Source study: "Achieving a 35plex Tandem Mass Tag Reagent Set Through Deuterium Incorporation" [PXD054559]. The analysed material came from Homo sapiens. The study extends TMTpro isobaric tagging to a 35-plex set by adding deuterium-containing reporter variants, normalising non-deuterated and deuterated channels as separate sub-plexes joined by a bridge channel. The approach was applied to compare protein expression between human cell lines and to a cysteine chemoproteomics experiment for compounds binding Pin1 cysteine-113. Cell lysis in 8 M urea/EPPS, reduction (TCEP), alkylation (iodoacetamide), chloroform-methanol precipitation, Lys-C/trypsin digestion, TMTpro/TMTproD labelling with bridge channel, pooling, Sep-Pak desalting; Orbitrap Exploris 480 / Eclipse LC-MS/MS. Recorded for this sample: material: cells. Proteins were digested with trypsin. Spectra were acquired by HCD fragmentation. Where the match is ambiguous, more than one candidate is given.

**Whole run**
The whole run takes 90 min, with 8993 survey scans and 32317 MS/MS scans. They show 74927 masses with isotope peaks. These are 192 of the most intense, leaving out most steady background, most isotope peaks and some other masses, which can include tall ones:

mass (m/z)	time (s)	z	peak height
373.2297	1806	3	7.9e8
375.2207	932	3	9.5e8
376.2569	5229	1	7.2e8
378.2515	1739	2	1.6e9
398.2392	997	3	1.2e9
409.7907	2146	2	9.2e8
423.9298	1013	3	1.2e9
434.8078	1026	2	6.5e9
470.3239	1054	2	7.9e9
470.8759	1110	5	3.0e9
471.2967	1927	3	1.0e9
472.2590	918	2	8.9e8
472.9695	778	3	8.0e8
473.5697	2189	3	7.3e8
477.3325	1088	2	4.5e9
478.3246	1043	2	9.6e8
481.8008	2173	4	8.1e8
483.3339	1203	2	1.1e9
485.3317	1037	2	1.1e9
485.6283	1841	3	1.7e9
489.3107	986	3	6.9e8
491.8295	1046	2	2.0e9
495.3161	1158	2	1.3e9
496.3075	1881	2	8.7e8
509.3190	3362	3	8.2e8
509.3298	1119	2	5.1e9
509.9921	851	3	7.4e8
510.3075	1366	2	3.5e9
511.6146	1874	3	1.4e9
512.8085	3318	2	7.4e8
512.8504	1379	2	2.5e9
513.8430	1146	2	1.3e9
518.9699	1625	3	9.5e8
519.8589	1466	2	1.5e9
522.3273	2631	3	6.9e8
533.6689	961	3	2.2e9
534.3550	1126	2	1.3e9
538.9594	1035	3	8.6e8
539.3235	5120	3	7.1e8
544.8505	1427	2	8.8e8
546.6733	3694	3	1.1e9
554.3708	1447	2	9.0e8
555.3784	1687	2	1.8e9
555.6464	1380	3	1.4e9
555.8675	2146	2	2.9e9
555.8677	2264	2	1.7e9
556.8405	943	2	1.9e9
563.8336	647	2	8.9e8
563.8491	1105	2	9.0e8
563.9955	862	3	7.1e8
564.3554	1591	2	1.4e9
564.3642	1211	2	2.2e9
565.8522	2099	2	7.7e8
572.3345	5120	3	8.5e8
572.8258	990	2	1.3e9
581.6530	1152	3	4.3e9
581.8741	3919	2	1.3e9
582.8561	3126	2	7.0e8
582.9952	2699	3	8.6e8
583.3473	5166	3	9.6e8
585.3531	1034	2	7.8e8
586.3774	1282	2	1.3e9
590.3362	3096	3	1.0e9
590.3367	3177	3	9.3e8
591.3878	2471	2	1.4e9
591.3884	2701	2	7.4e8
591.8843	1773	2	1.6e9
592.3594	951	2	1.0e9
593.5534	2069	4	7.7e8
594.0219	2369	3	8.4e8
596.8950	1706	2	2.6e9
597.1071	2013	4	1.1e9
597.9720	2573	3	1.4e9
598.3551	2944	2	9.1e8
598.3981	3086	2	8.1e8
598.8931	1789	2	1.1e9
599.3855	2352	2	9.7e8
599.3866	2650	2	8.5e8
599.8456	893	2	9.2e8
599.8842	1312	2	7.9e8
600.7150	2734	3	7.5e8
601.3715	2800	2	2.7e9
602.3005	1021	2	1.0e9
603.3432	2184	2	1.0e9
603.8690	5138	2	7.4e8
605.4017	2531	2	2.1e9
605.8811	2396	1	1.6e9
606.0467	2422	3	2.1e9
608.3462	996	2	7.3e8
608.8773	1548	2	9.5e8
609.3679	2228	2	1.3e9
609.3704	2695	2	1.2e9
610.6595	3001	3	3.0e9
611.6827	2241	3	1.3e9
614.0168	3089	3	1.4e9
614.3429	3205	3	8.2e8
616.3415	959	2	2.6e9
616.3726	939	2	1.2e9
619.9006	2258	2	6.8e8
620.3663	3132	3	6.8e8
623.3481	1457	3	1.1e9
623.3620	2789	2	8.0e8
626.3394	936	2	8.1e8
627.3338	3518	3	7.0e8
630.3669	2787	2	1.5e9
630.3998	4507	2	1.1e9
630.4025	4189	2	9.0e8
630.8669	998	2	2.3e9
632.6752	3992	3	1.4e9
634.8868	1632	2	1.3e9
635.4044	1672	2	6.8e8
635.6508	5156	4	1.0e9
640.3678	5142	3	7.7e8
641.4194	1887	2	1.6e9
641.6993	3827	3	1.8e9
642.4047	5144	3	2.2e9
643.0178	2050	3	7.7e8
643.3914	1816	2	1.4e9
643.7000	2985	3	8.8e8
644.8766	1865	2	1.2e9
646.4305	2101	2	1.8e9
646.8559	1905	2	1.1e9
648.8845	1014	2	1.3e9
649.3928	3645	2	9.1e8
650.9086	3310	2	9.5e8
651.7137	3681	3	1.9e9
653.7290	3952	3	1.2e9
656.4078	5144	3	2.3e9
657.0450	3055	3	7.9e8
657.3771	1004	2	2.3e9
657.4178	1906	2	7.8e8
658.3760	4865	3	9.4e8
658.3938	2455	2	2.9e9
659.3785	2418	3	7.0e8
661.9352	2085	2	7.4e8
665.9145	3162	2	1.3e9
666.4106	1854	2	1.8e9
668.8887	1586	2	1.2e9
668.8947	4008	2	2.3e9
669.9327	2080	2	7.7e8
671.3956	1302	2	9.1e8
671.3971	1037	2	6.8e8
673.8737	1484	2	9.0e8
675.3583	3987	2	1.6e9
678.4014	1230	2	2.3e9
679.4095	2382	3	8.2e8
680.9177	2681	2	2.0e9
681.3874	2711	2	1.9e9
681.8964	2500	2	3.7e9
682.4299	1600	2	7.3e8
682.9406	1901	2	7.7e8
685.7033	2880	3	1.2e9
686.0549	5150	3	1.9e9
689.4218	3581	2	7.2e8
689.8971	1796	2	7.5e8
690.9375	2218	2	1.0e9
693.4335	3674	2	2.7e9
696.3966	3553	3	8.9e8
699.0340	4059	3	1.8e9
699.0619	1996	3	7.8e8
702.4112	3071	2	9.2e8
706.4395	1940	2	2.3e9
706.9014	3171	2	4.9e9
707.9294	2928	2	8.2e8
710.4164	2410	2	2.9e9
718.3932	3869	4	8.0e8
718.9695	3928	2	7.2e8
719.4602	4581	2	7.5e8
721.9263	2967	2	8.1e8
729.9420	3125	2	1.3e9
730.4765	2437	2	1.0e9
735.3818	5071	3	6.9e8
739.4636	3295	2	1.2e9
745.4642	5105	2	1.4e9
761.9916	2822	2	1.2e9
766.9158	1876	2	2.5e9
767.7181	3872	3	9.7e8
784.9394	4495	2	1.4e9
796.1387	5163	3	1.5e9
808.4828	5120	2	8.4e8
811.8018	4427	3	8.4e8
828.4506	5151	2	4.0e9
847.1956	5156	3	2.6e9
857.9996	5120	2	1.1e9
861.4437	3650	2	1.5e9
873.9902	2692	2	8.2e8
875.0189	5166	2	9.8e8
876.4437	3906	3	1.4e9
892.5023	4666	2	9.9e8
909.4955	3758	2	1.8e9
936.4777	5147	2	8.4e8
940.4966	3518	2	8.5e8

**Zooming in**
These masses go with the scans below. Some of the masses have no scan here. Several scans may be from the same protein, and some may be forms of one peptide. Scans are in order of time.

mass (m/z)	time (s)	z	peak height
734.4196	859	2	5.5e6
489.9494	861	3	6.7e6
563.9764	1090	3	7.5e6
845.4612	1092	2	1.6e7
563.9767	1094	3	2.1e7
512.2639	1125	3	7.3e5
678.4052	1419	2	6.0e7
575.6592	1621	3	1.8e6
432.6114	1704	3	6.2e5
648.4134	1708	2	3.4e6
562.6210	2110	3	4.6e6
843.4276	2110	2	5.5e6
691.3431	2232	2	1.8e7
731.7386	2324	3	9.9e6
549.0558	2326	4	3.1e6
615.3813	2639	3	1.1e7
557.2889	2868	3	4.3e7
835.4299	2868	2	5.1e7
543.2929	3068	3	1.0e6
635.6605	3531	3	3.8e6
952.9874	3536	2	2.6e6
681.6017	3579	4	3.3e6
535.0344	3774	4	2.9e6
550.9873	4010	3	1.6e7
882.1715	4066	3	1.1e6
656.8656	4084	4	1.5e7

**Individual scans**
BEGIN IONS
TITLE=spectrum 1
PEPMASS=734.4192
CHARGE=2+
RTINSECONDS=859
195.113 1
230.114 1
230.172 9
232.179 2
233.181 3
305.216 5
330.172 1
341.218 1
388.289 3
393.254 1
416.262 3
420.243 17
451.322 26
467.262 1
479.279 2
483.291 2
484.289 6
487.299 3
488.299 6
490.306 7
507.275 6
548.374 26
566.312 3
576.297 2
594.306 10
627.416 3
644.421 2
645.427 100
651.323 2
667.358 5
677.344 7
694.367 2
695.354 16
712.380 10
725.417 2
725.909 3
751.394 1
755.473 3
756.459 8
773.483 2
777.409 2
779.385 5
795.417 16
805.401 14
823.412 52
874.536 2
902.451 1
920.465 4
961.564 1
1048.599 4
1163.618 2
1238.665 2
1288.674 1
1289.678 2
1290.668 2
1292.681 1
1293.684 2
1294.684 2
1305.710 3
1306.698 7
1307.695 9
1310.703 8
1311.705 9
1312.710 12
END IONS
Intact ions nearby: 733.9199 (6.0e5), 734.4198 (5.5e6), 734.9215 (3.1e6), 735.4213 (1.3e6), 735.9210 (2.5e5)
Peak labels: 451.322 = y1 +K[TMTpro]; 548.374 = y2 +P; 645.427 = y3 +P; 773.483 = y4 +Q; 874.536 = y5 +T; 961.564 = y6 +S; 1048.599 = y7 +S; 420.243 = b1 +[TMTpro]-D; 507.275 = b2 +S; 594.306 = b3 +S; 695.354 = b4 +T; 823.412 = b5 +Q; 920.465 = b6 +P; 627.416 = y3-H2O; 755.473 = y4-H2O; 756.459 = y4-NH3; 576.297 = b3-H2O; 677.344 = b4-H2O; 805.401 = b5-H2O; 902.451 = b6-H2O; 479.279 = a2; 566.312 = a3; 667.358 = a4; 795.417 = a5; 725.417 = precursor-H2O 2+; 725.909 = precursor-NH3 2+; 195.113 = int PP; 230.114 = int TQ; 305.216 = whole tag
Best candidate: [TMTpro]-DSSTQPPK[TMTpro] - 99%
From: Zinc finger CCCH domain-containing protein 18 (ZC3H18, Q86VM9)

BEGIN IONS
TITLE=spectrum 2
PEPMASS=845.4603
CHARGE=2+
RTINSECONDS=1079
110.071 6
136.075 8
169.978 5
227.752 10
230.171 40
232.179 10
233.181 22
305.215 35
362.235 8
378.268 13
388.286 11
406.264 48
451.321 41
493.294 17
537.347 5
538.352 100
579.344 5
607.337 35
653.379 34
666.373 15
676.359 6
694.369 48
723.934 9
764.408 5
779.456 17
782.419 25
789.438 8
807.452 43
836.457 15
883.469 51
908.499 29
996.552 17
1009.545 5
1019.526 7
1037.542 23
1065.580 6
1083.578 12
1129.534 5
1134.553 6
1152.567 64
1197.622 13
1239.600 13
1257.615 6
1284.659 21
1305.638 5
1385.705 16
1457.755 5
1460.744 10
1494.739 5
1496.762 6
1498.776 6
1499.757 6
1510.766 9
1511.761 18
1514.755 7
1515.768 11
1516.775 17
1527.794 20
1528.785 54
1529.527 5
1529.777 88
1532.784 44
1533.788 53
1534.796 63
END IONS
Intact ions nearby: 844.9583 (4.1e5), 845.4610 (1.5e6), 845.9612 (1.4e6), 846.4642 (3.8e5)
Peak labels: 451.321 = y1 +K[TMTpro]; 538.352 = y2 +S; 653.379 = y3 +D; 782.419 = y4 +E; 883.469 = y5 +T; 996.552 = y6 +L; 1083.578 = y7 +S; 1197.622 = y8 +N; 1284.659 = y9 +S; 406.264 = b1 +[TMTpro]-T; 493.294 = b2 +S; 607.337 = b3 +N; 694.369 = b4 +S; 807.452 = b5 +L; 908.499 = b6 +T; 1037.542 = b7 +E; 1152.567 = b8 +D; 1239.600 = b9 +S; 764.408 = y4-H2O; 1065.580 = y7-H2O; 676.359 = b4-H2O; 789.438 = b5-H2O; 1019.526 = b7-H2O; 1134.553 = b8-H2O; 378.268 = a1; 579.344 = a3; 666.373 = a4; 779.456 = a5; 1009.545 = a7; 836.457 = precursor-H2O 2+; 305.215 = whole tag
Best candidate: [TMTpro]-TSNSLTEDSK[TMTpro] - 99%
From: TP53-binding protein 1 (TP53BP1, Q12888)

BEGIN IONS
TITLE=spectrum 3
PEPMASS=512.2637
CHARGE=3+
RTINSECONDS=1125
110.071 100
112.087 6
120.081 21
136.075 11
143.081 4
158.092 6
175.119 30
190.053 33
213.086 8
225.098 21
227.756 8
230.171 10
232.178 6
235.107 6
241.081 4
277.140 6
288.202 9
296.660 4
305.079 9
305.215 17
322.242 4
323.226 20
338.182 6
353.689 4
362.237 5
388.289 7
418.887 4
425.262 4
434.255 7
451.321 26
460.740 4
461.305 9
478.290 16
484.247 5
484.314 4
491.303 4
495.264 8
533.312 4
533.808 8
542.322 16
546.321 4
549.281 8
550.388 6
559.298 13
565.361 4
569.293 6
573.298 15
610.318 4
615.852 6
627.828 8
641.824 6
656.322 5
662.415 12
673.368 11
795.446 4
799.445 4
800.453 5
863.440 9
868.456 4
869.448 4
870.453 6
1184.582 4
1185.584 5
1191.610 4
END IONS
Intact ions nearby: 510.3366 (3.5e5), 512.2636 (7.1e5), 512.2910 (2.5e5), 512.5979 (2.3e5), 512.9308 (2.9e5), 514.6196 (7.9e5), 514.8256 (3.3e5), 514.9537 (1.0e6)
Peak labels: 451.321 = y1 +K[TMTpro]; 565.361 = y3 +GG; 662.415 = y4 +P; 478.290 = y6 2+ +HR; 542.322 = y7 2+ +Q; 615.852 = y8 2+ +F; 673.368 = y9 2+ +D; 190.053 = b1 +[Acetyl]-M[Oxidation]; 305.079 = b2 +D; 533.808 = y7-NH3 2+; 241.081 = b2-CH4SO; 569.293 = int FQHR; 110.071 = Imm-H; 112.087 = Imm-R-NH3; 120.081 = Imm-F; 305.215 = whole tag
Best candidate: [Acetyl]-M[Oxidation]DFQHRPGGK[TMTpro] - 99%
From: Splicing factor 3A subunit 2 (SF3A2, Q15428)

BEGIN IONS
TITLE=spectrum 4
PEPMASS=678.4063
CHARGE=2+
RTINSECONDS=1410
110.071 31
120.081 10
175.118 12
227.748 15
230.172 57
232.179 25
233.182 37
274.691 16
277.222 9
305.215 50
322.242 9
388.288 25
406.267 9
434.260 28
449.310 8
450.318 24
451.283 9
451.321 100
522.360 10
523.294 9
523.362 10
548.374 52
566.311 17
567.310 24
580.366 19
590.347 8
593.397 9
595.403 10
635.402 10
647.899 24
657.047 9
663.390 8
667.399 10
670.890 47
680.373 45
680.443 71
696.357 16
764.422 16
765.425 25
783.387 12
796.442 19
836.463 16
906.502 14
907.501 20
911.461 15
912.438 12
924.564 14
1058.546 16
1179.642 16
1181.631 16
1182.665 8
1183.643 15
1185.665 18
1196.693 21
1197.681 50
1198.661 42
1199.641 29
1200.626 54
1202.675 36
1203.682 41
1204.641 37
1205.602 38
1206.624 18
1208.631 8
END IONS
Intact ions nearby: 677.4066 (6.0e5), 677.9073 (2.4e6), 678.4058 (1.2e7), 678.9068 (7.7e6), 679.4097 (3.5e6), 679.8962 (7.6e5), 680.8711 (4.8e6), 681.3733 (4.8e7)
Peak labels: 451.321 = y1 +K[TMTpro]; 522.360 = y2 +A; 593.397 = y3 +A; 434.260 = b1 +[TMTpro]-E; 406.267 = a1; 305.215 = whole tag
Best candidate: [TMTpro]-ESLEAAK[TMTpro] - 65%; [TMTpro]-ELEGTAK[TMTpro] - 25%
From: Zinc finger CCCH domain-containing protein 18 (ZC3H18, Q86VM9), if the peptide is right

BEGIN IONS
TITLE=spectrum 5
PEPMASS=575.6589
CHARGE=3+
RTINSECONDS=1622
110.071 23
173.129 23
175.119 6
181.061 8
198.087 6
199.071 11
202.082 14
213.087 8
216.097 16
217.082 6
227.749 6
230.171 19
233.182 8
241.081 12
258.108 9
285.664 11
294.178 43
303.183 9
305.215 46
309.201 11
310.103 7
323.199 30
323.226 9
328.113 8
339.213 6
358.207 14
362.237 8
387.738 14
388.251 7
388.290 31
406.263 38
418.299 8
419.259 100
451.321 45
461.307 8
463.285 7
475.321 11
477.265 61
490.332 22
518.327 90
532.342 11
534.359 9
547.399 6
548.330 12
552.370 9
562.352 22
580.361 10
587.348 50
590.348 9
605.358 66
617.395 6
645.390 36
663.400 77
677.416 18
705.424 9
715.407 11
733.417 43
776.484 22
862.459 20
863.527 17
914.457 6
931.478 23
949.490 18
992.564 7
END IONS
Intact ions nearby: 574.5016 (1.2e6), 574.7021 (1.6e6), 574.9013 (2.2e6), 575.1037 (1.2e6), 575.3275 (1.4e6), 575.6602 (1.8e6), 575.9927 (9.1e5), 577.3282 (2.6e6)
Peak labels: 451.321 = y1 +K[TMTpro]; 552.370 = y2 +T; 663.400 = y3 +E[Dehydrated]; 776.484 = y4 +L; 992.564 = y6 +ES; 419.259 = b1 +[TMTpro]-N; 518.327 = b2 +V; 605.358 = b3 +S; 733.417 = b4 +Q; 862.459 = b5 +E; 949.490 = b6 +S; 534.359 = y2-H2O; 645.390 = y3-H2O; 323.199 = y3-H2O 2+; 587.348 = b3-H2O; 715.407 = b4-H2O; 931.478 = b6-H2O; 490.332 = a2; 705.424 = a4; 198.087 = int SQ-H2O; 199.071 = int ES-H2O; 213.087 = int E[Dehydrated]T; 216.097 = int SQ; 217.082 = int ES; 258.108 = int QE; 305.215 = whole tag
Best candidate: [TMTpro]-NVSQESLE[Dehydrated]TK[TMTpro] - 65%; [TMTpro]-NVSQESLET[Dehydrated]K[TMTpro] - 25%
From: Telomere-associated protein RIF1 (RIF1, Q5UIP0)

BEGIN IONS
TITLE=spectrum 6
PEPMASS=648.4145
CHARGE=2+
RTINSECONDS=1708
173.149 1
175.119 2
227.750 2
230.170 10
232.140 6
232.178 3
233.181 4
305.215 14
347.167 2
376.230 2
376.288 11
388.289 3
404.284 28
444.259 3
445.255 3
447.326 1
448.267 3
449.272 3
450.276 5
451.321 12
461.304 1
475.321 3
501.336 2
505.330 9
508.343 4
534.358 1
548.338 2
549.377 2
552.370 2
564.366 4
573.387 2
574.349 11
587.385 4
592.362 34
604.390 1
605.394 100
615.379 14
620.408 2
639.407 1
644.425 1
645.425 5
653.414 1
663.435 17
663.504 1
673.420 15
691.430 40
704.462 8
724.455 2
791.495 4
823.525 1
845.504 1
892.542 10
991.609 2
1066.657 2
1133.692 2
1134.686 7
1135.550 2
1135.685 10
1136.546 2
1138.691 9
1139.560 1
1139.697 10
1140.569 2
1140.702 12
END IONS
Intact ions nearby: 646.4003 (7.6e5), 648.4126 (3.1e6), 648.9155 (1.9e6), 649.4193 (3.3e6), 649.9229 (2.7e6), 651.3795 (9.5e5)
Peak labels: 451.321 = y1 +K[TMTpro]; 508.343 = y2 +G; 605.394 = y3 +P; 704.462 = y4 +V; 791.495 = y5 +S; 892.542 = y6 +T; 404.284 = b1 +[TMTpro]-V; 505.330 = b2 +T; 592.362 = b3 +S; 691.430 = b4 +V; 845.504 = b6 +PG; 587.385 = y3-H2O; 574.349 = b3-H2O; 673.420 = b4-H2O; 376.288 = a1; 564.366 = a3; 663.435 = a4; 639.407 = precursor-H2O 2+; 305.215 = whole tag
Best candidate: [TMTpro]-VTSVPGK[TMTpro] - 99%
From: Zinc finger CCCH domain-containing protein 18 (ZC3H18, Q86VM9)

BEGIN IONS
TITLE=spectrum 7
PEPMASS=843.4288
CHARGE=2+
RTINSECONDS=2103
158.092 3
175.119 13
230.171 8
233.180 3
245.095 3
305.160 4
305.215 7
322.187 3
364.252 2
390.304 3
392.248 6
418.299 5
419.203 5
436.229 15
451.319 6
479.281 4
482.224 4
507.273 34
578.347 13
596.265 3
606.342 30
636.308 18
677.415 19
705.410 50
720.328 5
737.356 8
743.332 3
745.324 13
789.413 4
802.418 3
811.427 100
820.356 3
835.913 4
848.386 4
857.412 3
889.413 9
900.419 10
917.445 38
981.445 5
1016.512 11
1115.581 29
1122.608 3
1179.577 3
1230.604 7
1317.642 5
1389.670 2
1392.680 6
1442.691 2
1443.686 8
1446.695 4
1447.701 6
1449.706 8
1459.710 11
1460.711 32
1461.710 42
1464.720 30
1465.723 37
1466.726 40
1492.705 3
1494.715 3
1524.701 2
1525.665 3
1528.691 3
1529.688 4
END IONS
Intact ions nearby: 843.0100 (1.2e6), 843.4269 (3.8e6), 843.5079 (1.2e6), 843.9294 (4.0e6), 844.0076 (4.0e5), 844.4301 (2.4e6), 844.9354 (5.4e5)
Peak labels: 175.119 = y1 +R; 322.187 = y2 +F; 436.229 = y3 +N; 636.308 = y5 +AE; 737.356 = y6 +T; 981.445 = y8 +PM[Oxidation]; 1179.577 = y10 +VV; 392.248 = b1 +[TMTpro]-S; 507.273 = b2 +D; 606.342 = b3 +V; 705.410 = b4 +V; 158.092 = y1-NH3; 305.160 = y2-NH3; 419.203 = y3-NH3; 720.328 = y6-NH3; 917.445 = y8-CH4SO; 482.224 = y8-H2O 2+; 1016.512 = y9-CH4SO; 1115.581 = y10-CH4SO; 1230.604 = y11-CH4SO; 1494.715 = b11-NH3; 364.252 = a1; 479.281 = a2; 578.347 = a3; 677.415 = a4; 811.427 = precursor-CH4SO 2+; 305.215 = whole tag
Best candidate: [TMTpro]-SDVVPM[Oxidation]TAENFR - 99%
From: Peptidyl-prolyl cis-trans isomerase E (PPIE, Q9UNP9)

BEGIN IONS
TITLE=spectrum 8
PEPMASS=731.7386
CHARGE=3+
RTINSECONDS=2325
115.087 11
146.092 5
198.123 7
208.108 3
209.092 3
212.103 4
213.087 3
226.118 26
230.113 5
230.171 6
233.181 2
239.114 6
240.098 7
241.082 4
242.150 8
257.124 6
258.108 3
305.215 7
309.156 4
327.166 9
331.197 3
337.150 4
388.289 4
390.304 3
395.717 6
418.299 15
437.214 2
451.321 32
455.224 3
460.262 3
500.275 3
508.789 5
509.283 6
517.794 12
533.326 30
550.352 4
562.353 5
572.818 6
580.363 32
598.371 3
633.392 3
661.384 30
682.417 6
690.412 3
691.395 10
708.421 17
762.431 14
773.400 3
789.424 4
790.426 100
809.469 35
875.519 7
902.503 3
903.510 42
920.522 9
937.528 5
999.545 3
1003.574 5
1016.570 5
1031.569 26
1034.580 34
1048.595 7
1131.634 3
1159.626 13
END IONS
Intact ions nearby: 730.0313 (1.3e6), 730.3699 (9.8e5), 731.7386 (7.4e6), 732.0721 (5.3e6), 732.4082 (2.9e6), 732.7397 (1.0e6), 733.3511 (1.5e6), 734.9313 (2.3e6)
Peak labels: 451.321 = y1 +K[TMTpro]; 580.363 = y2 +E; 708.421 = y3 +Q; 809.469 = y4 +T; 937.528 = y5 +Q; 1034.580 = y6 +P; 517.794 = y6 2+; 418.299 = b1 +[TMTpro]-L; 533.326 = b2 +D; 661.384 = b3 +Q; 790.426 = b4 +E; 903.510 = b5 +L; 1031.569 = b6 +Q; 1159.626 = b7 +Q; 562.353 = y2-H2O; 690.412 = y3-H2O; 691.395 = y3-NH3; 460.262 = y5-H2O 2+; 1016.570 = y6-H2O; 508.789 = y6-H2O 2+; 509.283 = y6-NH3 2+; 572.818 = y7-H2O 2+; 773.400 = b4-NH3; 390.304 = a1; 633.392 = a3; 762.431 = a4; 875.519 = a5; 1003.574 = a6; 1131.634 = a7; 198.123 = int QP-CO; 212.103 = int QT-H2O; 226.118 = int QP; 230.113 = int QT; 240.098 = int QE-H2O; 242.150 = int LQ; 257.124 = int QQ; 258.108 = int QE; 309.156 = int PQT-H2O; 327.166 = int PQT; 455.224 = int QPQT; 305.215 = whole tag
Best candidate: [TMTpro]-LDQELQQPQTQEK[TMTpro] - 99%
From: TP53-binding protein 1 (TP53BP1, Q12888)

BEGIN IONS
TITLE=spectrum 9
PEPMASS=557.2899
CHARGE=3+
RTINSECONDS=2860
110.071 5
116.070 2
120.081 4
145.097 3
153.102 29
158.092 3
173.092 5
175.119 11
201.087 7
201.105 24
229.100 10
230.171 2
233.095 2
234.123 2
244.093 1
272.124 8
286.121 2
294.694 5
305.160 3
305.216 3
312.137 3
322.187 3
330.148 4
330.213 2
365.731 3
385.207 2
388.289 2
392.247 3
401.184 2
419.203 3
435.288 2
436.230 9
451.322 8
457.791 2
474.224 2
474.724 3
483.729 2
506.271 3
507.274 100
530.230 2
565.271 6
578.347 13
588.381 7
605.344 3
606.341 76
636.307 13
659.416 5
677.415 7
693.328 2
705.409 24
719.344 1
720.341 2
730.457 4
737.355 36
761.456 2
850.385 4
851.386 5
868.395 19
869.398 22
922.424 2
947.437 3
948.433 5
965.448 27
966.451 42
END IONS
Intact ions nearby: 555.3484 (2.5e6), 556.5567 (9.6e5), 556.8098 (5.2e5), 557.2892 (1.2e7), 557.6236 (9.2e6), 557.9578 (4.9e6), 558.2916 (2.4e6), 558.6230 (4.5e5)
Relative to scan 7, this peptide measures about 16.00 Da lighter. Shared peaks include scan 7's b2, b3, b4, y1, y2, y3, y5 and y6. Shifted by that mass: scan 7's y8 to 965.448.
Peak labels: 175.119 = y1 +R; 322.187 = y2 +F; 436.230 = y3 +N; 565.271 = y4 +E; 636.307 = y5 +A; 737.355 = y6 +T; 868.395 = y7 +M; 965.448 = y8 +P; 392.247 = b1 +[TMTpro]-S; 507.274 = b2 +D; 606.341 = b3 +V; 705.409 = b4 +V; 158.092 = y1-NH3; 305.160 = y2-NH3; 419.203 = y3-NH3; 719.344 = y6-H2O; 850.385 = y7-H2O; 947.437 = y8-H2O; 948.433 = y8-NH3; 474.224 = y8-H2O 2+; 578.347 = a3; 677.415 = a4; 145.097 = int TA-CO; 173.092 = int TA; 201.087 = int AE; 201.105 = int PM-CO; 229.100 = int PM; 233.095 = int MT; 244.093 = int EN; 312.137 = int PMT-H2O; 330.148 = int PMT; 401.184 = int PMTA; 530.230 = int PMTAE; 120.081 = Imm-F; 305.216 = whole tag
Best candidate: [TMTpro]-SDVVPMTAENFR - 99%
From: Peptidyl-prolyl cis-trans isomerase E (PPIE, Q9UNP9)

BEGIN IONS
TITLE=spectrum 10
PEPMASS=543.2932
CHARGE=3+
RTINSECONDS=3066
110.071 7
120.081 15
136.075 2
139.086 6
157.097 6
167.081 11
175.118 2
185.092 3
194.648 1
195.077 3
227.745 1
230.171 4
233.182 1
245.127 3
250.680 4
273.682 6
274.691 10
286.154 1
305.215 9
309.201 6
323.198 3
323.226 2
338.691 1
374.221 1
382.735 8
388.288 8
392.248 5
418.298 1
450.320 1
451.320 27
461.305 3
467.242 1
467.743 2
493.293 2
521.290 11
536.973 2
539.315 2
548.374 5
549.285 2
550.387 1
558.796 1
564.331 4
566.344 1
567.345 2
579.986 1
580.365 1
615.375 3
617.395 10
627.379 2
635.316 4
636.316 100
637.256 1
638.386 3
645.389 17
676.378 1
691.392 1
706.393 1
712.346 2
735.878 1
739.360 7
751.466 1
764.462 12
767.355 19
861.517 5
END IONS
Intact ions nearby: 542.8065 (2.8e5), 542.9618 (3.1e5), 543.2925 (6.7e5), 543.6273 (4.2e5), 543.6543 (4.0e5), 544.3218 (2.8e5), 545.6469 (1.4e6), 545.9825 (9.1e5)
Peak labels: 451.320 = y1 +K[TMTpro]; 548.374 = y2 +P; 274.691 = y2 2+; 617.395 = y3 +S[Dehydrated]; 309.201 = y3 2+; 764.462 = y4 +F; 382.735 = y4 2+; 861.517 = y5 +P; 392.248 = b1 +[TMTpro]-S; 521.290 = b2 +E; 636.316 = b3 +D; 767.355 = b4 +M; 374.221 = y4-NH3 2+; 493.293 = a2; 739.360 = a4; 139.086 = int S[Dehydrated]P-CO; 167.081 = int S[Dehydrated]P; 245.127 = int PF; 120.081 = Imm-F; 305.215 = whole tag
Best candidate: [TMTpro]-SEDMPFS[Dehydrated]PK[TMTpro] - 90%
From: TP53-binding protein 1 (TP53BP1, Q12888)

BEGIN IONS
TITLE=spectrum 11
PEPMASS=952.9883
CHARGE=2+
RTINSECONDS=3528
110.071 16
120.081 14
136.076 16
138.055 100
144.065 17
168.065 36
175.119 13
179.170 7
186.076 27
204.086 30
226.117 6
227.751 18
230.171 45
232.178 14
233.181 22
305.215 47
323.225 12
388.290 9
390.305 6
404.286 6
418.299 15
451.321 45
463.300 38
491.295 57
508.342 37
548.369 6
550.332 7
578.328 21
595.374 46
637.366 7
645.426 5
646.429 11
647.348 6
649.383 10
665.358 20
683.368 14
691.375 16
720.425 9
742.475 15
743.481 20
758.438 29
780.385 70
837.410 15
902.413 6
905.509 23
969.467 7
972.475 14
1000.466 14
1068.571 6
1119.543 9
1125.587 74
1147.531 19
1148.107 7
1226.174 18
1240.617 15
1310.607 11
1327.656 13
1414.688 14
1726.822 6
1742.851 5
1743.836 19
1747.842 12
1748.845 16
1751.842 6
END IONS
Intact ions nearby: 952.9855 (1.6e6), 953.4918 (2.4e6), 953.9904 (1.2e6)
Peak labels: 451.321 = y1 +K[TMTpro]; 508.342 = y2 +G; 595.374 = y3 +S; 758.438 = y4 +Y; 905.509 = y5 +F; 1068.571 = y6 +Y; 1125.587 = y7 +G; 1240.617 = y8 +N[Deamidated]; 1327.656 = y9 +S; 1414.688 = y10 +S; 491.295 = b1 +[TMTpro]-W; 578.328 = b2 +S; 665.358 = b3 +S; 780.385 = b4 +N[Deamidated]; 837.410 = b5 +G; 1000.466 = b6 +Y; 1147.531 = b7 +F; 1310.607 = b8 +Y; 647.348 = b3-H2O; 463.300 = a1; 550.332 = a2; 637.366 = a3; 972.475 = a6; 1119.543 = a7; 120.081 = Imm-F; 136.076 = Imm-Y; 305.215 = whole tag
Best candidate: [TMTpro]-WSSN[Deamidated]GYFYSGK[TMTpro] - 99%
From: TP53-binding protein 1 (TP53BP1, Q12888)

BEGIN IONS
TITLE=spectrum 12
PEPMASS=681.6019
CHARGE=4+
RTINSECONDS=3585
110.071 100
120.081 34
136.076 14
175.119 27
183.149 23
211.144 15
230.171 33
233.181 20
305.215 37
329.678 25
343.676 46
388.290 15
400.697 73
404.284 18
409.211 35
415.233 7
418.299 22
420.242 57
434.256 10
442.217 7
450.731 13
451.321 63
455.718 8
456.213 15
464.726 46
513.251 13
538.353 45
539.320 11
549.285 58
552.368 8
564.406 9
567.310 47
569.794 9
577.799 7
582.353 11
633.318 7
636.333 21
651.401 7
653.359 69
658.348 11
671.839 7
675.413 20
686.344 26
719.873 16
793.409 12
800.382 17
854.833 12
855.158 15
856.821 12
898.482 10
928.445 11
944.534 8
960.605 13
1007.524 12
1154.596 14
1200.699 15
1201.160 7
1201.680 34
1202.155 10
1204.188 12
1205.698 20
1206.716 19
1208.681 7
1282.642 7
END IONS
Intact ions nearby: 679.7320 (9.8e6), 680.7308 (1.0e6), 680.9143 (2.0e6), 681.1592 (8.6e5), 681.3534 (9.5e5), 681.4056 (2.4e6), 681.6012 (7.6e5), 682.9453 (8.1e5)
Peak labels: 451.321 = y1 +K[TMTpro]; 538.353 = y2 +S; 675.413 = y3 +H; 1007.524 = y5 +NW[Dioxidation]; 1154.596 = y6 +F; 577.799 = y6 2+; 1282.642 = y7 +Q; 719.873 = y9 2+ +GV; 793.409 = y10 2+ +F; 898.482 = y12 2+ +PL; 434.256 = b1 +[TMTpro]-E; 549.285 = b2 +D; 686.344 = b3 +H; 343.676 = b3 2+; 800.382 = b4 +N; 400.697 = b4 2+; 928.445 = b5 +Q; 464.726 = b5 2+; 513.251 = b6 2+ +P; 569.794 = b7 2+ +L; 671.839 = b9 2+ +FG; 633.318 = y7-NH3 2+; 455.718 = b5-H2O 2+; 456.213 = b5-NH3 2+; 658.348 = a3; 183.149 = int PL-CO; 211.144 = int PL; 415.233 = int PLFG; 110.071 = Imm-H; 120.081 = Imm-F; 305.215 = whole tag
Best candidate: [TMTpro]-EDHNQPLFGVQFNW[Dioxidation]HSK[TMTpro] - 90%
From: Polycomb protein EED (EED, O75530)

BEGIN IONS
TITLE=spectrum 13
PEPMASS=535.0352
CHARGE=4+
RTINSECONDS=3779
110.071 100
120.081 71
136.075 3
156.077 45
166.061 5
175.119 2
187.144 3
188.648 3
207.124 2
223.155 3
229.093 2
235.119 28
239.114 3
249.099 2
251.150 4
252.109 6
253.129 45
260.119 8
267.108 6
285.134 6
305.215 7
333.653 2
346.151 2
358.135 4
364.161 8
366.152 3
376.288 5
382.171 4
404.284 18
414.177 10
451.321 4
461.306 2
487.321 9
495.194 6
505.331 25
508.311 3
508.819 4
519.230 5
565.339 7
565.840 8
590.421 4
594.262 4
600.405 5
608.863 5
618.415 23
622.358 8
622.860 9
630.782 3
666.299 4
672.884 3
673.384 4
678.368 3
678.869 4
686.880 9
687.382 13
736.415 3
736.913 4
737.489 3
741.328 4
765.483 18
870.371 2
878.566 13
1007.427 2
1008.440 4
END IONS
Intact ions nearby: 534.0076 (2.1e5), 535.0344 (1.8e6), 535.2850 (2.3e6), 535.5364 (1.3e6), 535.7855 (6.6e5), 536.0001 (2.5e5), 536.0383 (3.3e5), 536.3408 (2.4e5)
Peak labels: 156.077 = y1 +H; 253.129 = y2 +P; 382.171 = y3 +E; 519.230 = y4 +H; 260.119 = y4 2+; 666.299 = y5 +F; 333.653 = y5 2+; 404.284 = b1 +[TMTpro]-V; 505.331 = b2 +T; 618.415 = b3 +L; 765.483 = b4 +F; 878.566 = b5 +L; 508.311 = b6 2+ +H; 565.339 = b7 2+ +N; 622.358 = b8 2+ +N; 686.880 = b9 2+ +E; 736.415 = b10 2+ +V; 235.119 = y2-H2O; 364.161 = y3-H2O; 487.321 = b2-H2O; 600.405 = b3-H2O; 678.368 = b9-NH3 2+; 376.288 = a1; 590.421 = a3; 737.489 = a4; 223.155 = int LH-CO; 229.093 = int NN; 239.114 = int HE-CO; 249.099 = int HE-H2O; 251.150 = int LH; 252.109 = int HN; 267.108 = int HE; 285.134 = int FH; 358.135 = int NNE; 366.152 = int HNN; 414.177 = int FHE; 495.194 = int HNNE; 110.071 = Imm-H; 120.081 = Imm-F; 305.215 = whole tag; 565.840 = b7 2+ isotope; 622.860 = b8 2+ isotope; 678.869 = b9-NH3 2+ isotope; 687.382 = b9 2+ isotope; 736.913 = b10 2+ isotope
Best candidate: [TMTpro]-VTLFLHNNEVFHEPH - 99%
From: Multifunctional procollagen lysine hydroxylase and glycosyltransferase LH3 (PLOD3, O60568)

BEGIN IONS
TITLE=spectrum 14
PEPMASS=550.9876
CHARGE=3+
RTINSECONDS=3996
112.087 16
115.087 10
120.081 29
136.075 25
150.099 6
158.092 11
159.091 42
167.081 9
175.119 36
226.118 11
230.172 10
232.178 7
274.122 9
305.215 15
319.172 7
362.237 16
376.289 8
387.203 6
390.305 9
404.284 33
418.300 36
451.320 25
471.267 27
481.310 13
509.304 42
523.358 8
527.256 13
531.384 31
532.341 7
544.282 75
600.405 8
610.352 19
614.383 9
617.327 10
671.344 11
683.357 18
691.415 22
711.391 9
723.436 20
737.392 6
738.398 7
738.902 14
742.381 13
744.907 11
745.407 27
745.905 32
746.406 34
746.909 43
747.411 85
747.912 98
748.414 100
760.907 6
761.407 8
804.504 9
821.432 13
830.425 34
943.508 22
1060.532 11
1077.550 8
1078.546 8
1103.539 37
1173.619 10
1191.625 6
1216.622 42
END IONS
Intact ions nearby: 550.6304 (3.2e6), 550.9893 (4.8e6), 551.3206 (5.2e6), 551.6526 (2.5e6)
Peak labels: 175.119 = y1 +R; 319.172 = y3 +SG; 544.282 = y5 +PQ; 617.327 = y10 2+; 418.300 = b1 +[TMTpro]-I; 531.384 = b2 +L; 691.415 = b3 +C[Carbamidomethyl]; 804.504 = b4 +L; 158.092 = y1-NH3; 527.256 = y5-NH3; 683.357 = y6-NH3; 830.425 = y7-NH3; 943.508 = y8-NH3; 1103.539 = y9-NH3; 1216.622 = y10-NH3; 390.305 = a1; 387.203 = int LC[Carbamidomethyl]L; 112.087 = Imm-R-NH3; 120.081 = Imm-F; 305.215 = whole tag
Best candidate: [TMTpro]-ILC[Carbamidomethyl]LFRPQSGR - 99%
From: 5-hydroxymethyl-dUMP N-hydrolase (DNPH1, O43598)

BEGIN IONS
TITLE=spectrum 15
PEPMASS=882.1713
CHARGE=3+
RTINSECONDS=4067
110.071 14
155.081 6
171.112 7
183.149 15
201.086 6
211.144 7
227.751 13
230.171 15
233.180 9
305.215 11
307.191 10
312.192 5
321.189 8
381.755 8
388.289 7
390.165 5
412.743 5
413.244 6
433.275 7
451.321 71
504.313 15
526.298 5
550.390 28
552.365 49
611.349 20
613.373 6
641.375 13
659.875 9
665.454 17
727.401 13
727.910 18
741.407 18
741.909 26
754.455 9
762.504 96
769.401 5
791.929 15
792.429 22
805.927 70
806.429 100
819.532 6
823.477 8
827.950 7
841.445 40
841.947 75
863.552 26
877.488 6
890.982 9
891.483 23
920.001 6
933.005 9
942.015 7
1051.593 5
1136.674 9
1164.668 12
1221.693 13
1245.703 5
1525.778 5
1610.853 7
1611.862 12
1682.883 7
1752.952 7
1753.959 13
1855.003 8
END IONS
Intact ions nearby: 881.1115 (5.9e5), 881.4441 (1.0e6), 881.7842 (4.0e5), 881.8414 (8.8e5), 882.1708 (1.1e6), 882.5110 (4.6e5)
Peak labels: 451.321 = y1 +K[TMTpro]; 552.365 = y2 +T; 665.454 = y3 +L; 762.504 = y4 +P; 381.755 = y4 2+; 863.552 = y5 +T; 1051.593 = b6; 526.298 = b6 2+; 1164.668 = b7 +L; 1221.693 = b8 +G; 611.349 = b8 2+; 659.875 = b9 2+ +P; 741.407 = b10 2+ +Y; 1610.853 = b11 +E; 805.927 = b11 2+; 841.445 = b12 2+ +A; 890.982 = b13 2+ +V; 1136.674 = a7; 155.081 = int GP; 171.112 = int GL; 183.149 = int PL-CO; 201.086 = int EA; 211.144 = int PL; 312.192 = int TPL; 390.165 = int PYE; 305.215 = whole tag; 741.909 = b10 2+ isotope; 806.429 = b11 2+ isotope; 841.947 = b12 2+ isotope; 891.483 = b13 2+ isotope; 1611.862 = b11 isotope
Best candidate: [TMTpro]-LREQYGLGPYEAVTPLTK[TMTpro] via the M+1 peak - 99%
From: TP53-binding protein 1 (TP53BP1, Q12888)

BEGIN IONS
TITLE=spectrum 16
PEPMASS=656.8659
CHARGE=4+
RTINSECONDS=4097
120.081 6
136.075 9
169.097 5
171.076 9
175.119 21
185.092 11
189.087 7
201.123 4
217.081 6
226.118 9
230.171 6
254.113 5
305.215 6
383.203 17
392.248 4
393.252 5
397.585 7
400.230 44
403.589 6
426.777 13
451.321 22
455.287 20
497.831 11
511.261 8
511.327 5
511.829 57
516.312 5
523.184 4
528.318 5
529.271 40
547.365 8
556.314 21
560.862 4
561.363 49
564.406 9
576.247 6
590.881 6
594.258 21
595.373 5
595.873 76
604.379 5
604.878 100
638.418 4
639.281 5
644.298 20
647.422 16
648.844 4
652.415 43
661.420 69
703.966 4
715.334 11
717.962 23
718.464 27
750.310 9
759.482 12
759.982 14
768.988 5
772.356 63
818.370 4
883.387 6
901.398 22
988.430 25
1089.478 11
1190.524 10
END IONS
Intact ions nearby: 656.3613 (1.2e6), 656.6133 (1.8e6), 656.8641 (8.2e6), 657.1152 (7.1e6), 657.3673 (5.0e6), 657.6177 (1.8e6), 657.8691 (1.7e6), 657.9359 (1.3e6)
Peak labels: 175.119 = y1 +R; 400.230 = y3 +PQ; 529.271 = y4 +E; 644.298 = y5 +D; 715.334 = y6 +A; 772.356 = y7 +G; 901.398 = y8 +E; 988.430 = y9 +S; 1089.478 = y10 +T; 1190.524 = y11 +T; 426.777 = b2 2+ +[TMTpro]-K[TMTpro]D; 455.287 = b3 2+ +G; 511.829 = b4 2+ +L; 561.363 = b5 2+ +V; 604.878 = b6 2+ +S; 661.420 = b7 2+ +L; 717.962 = b8 2+ +L; 383.203 = y3-NH3; 511.261 = y4-H2O; 883.387 = y8-H2O; 595.873 = b6-H2O 2+; 652.415 = b7-H2O 2+; 759.482 = b9-H2O 2+; 171.076 = int TS-H2O; 189.087 = int TS; 201.123 = int SL; 217.081 = int SE; 226.118 = int PQ; 305.215 = whole tag; 718.464 = b8 2+ isotope; 759.982 = b9-H2O 2+ isotope
Best candidate: [TMTpro]-K[TMTpro]DGLVSLLTTSEGADEPQR - 99%
From: Galactokinase (GALK1, P51570)

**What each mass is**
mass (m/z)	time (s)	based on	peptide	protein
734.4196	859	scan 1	[TMTpro]-DSSTQPPK[TMTpro]	ZC3H18
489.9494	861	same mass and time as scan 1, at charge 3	[TMTpro]-DSSTQPPK[TMTpro]	ZC3H18
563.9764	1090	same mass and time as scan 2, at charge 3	[TMTpro]-TSNSLTEDSK[TMTpro]	TP53BP1
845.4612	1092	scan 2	[TMTpro]-TSNSLTEDSK[TMTpro]	TP53BP1
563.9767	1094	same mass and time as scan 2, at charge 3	[TMTpro]-TSNSLTEDSK[TMTpro]	TP53BP1
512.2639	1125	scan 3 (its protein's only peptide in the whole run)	[Acetyl]-M[Oxidation]DFQHRPGGK[TMTpro]	SF3A2 (rests on one peptide)
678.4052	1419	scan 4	[TMTpro]-ESLEAAK[TMTpro] (uncertain)	ZC3H18, if the peptide is right
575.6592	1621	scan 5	[TMTpro]-NVSQESLE[Dehydrated]TK[TMTpro] (site uncertain)	RIF1
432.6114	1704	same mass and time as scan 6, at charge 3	[TMTpro]-VTSVPGK[TMTpro]	ZC3H18
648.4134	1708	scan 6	[TMTpro]-VTSVPGK[TMTpro]	ZC3H18
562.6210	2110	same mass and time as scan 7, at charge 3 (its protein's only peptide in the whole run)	[TMTpro]-SDVVPM[Oxidation]TAENFR	PPIE (rests on one peptide)
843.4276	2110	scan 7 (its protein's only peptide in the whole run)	[TMTpro]-SDVVPM[Oxidation]TAENFR	PPIE (rests on one peptide)
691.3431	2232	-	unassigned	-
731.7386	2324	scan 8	[TMTpro]-LDQELQQPQTQEK[TMTpro]	TP53BP1
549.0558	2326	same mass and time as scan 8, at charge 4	[TMTpro]-LDQELQQPQTQEK[TMTpro]	TP53BP1
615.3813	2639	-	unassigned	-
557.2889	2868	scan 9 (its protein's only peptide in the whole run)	[TMTpro]-SDVVPMTAENFR	PPIE (rests on one peptide)
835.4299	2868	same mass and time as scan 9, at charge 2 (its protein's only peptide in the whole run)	[TMTpro]-SDVVPMTAENFR	PPIE (rests on one peptide)
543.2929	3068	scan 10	[TMTpro]-SEDMPFS[Dehydrated]PK[TMTpro]	TP53BP1
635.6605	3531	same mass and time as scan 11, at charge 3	[TMTpro]-WSSN[Deamidated]GYFYSGK[TMTpro]	TP53BP1
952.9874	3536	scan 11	[TMTpro]-WSSN[Deamidated]GYFYSGK[TMTpro]	TP53BP1
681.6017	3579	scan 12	[TMTpro]-EDHNQPLFGVQFNW[Dioxidation]HSK[TMTpro]	EED
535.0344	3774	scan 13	[TMTpro]-VTLFLHNNEVFHEPH	PLOD3
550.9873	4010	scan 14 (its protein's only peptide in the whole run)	[TMTpro]-ILC[Carbamidomethyl]LFRPQSGR	DNPH1 (rests on one peptide)
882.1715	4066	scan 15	[TMTpro]-LREQYGLGPYEAVTPLTK[TMTpro] via the M+1 peak	TP53BP1
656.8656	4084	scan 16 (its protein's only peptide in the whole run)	[TMTpro]-K[TMTpro]DGLVSLLTTSEGADEPQR	GALK1 (rests on one peptide)

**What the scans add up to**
- Scans 1 and 6: 2 peptides of Zinc finger CCCH domain-containing protein 18 (ZC3H18, Q86VM9). These scans cover residues 773-780 and 902-908 of its 953 residues. Scan 4 may belong here too.
- Scans 2, 8, 10, 11 and 15: 5 peptides of TP53-binding protein 1 (TP53BP1, Q12888). These scans cover residues 259-267, 846-868, 1495-1505 and 1596-1613 of its 1972 residues.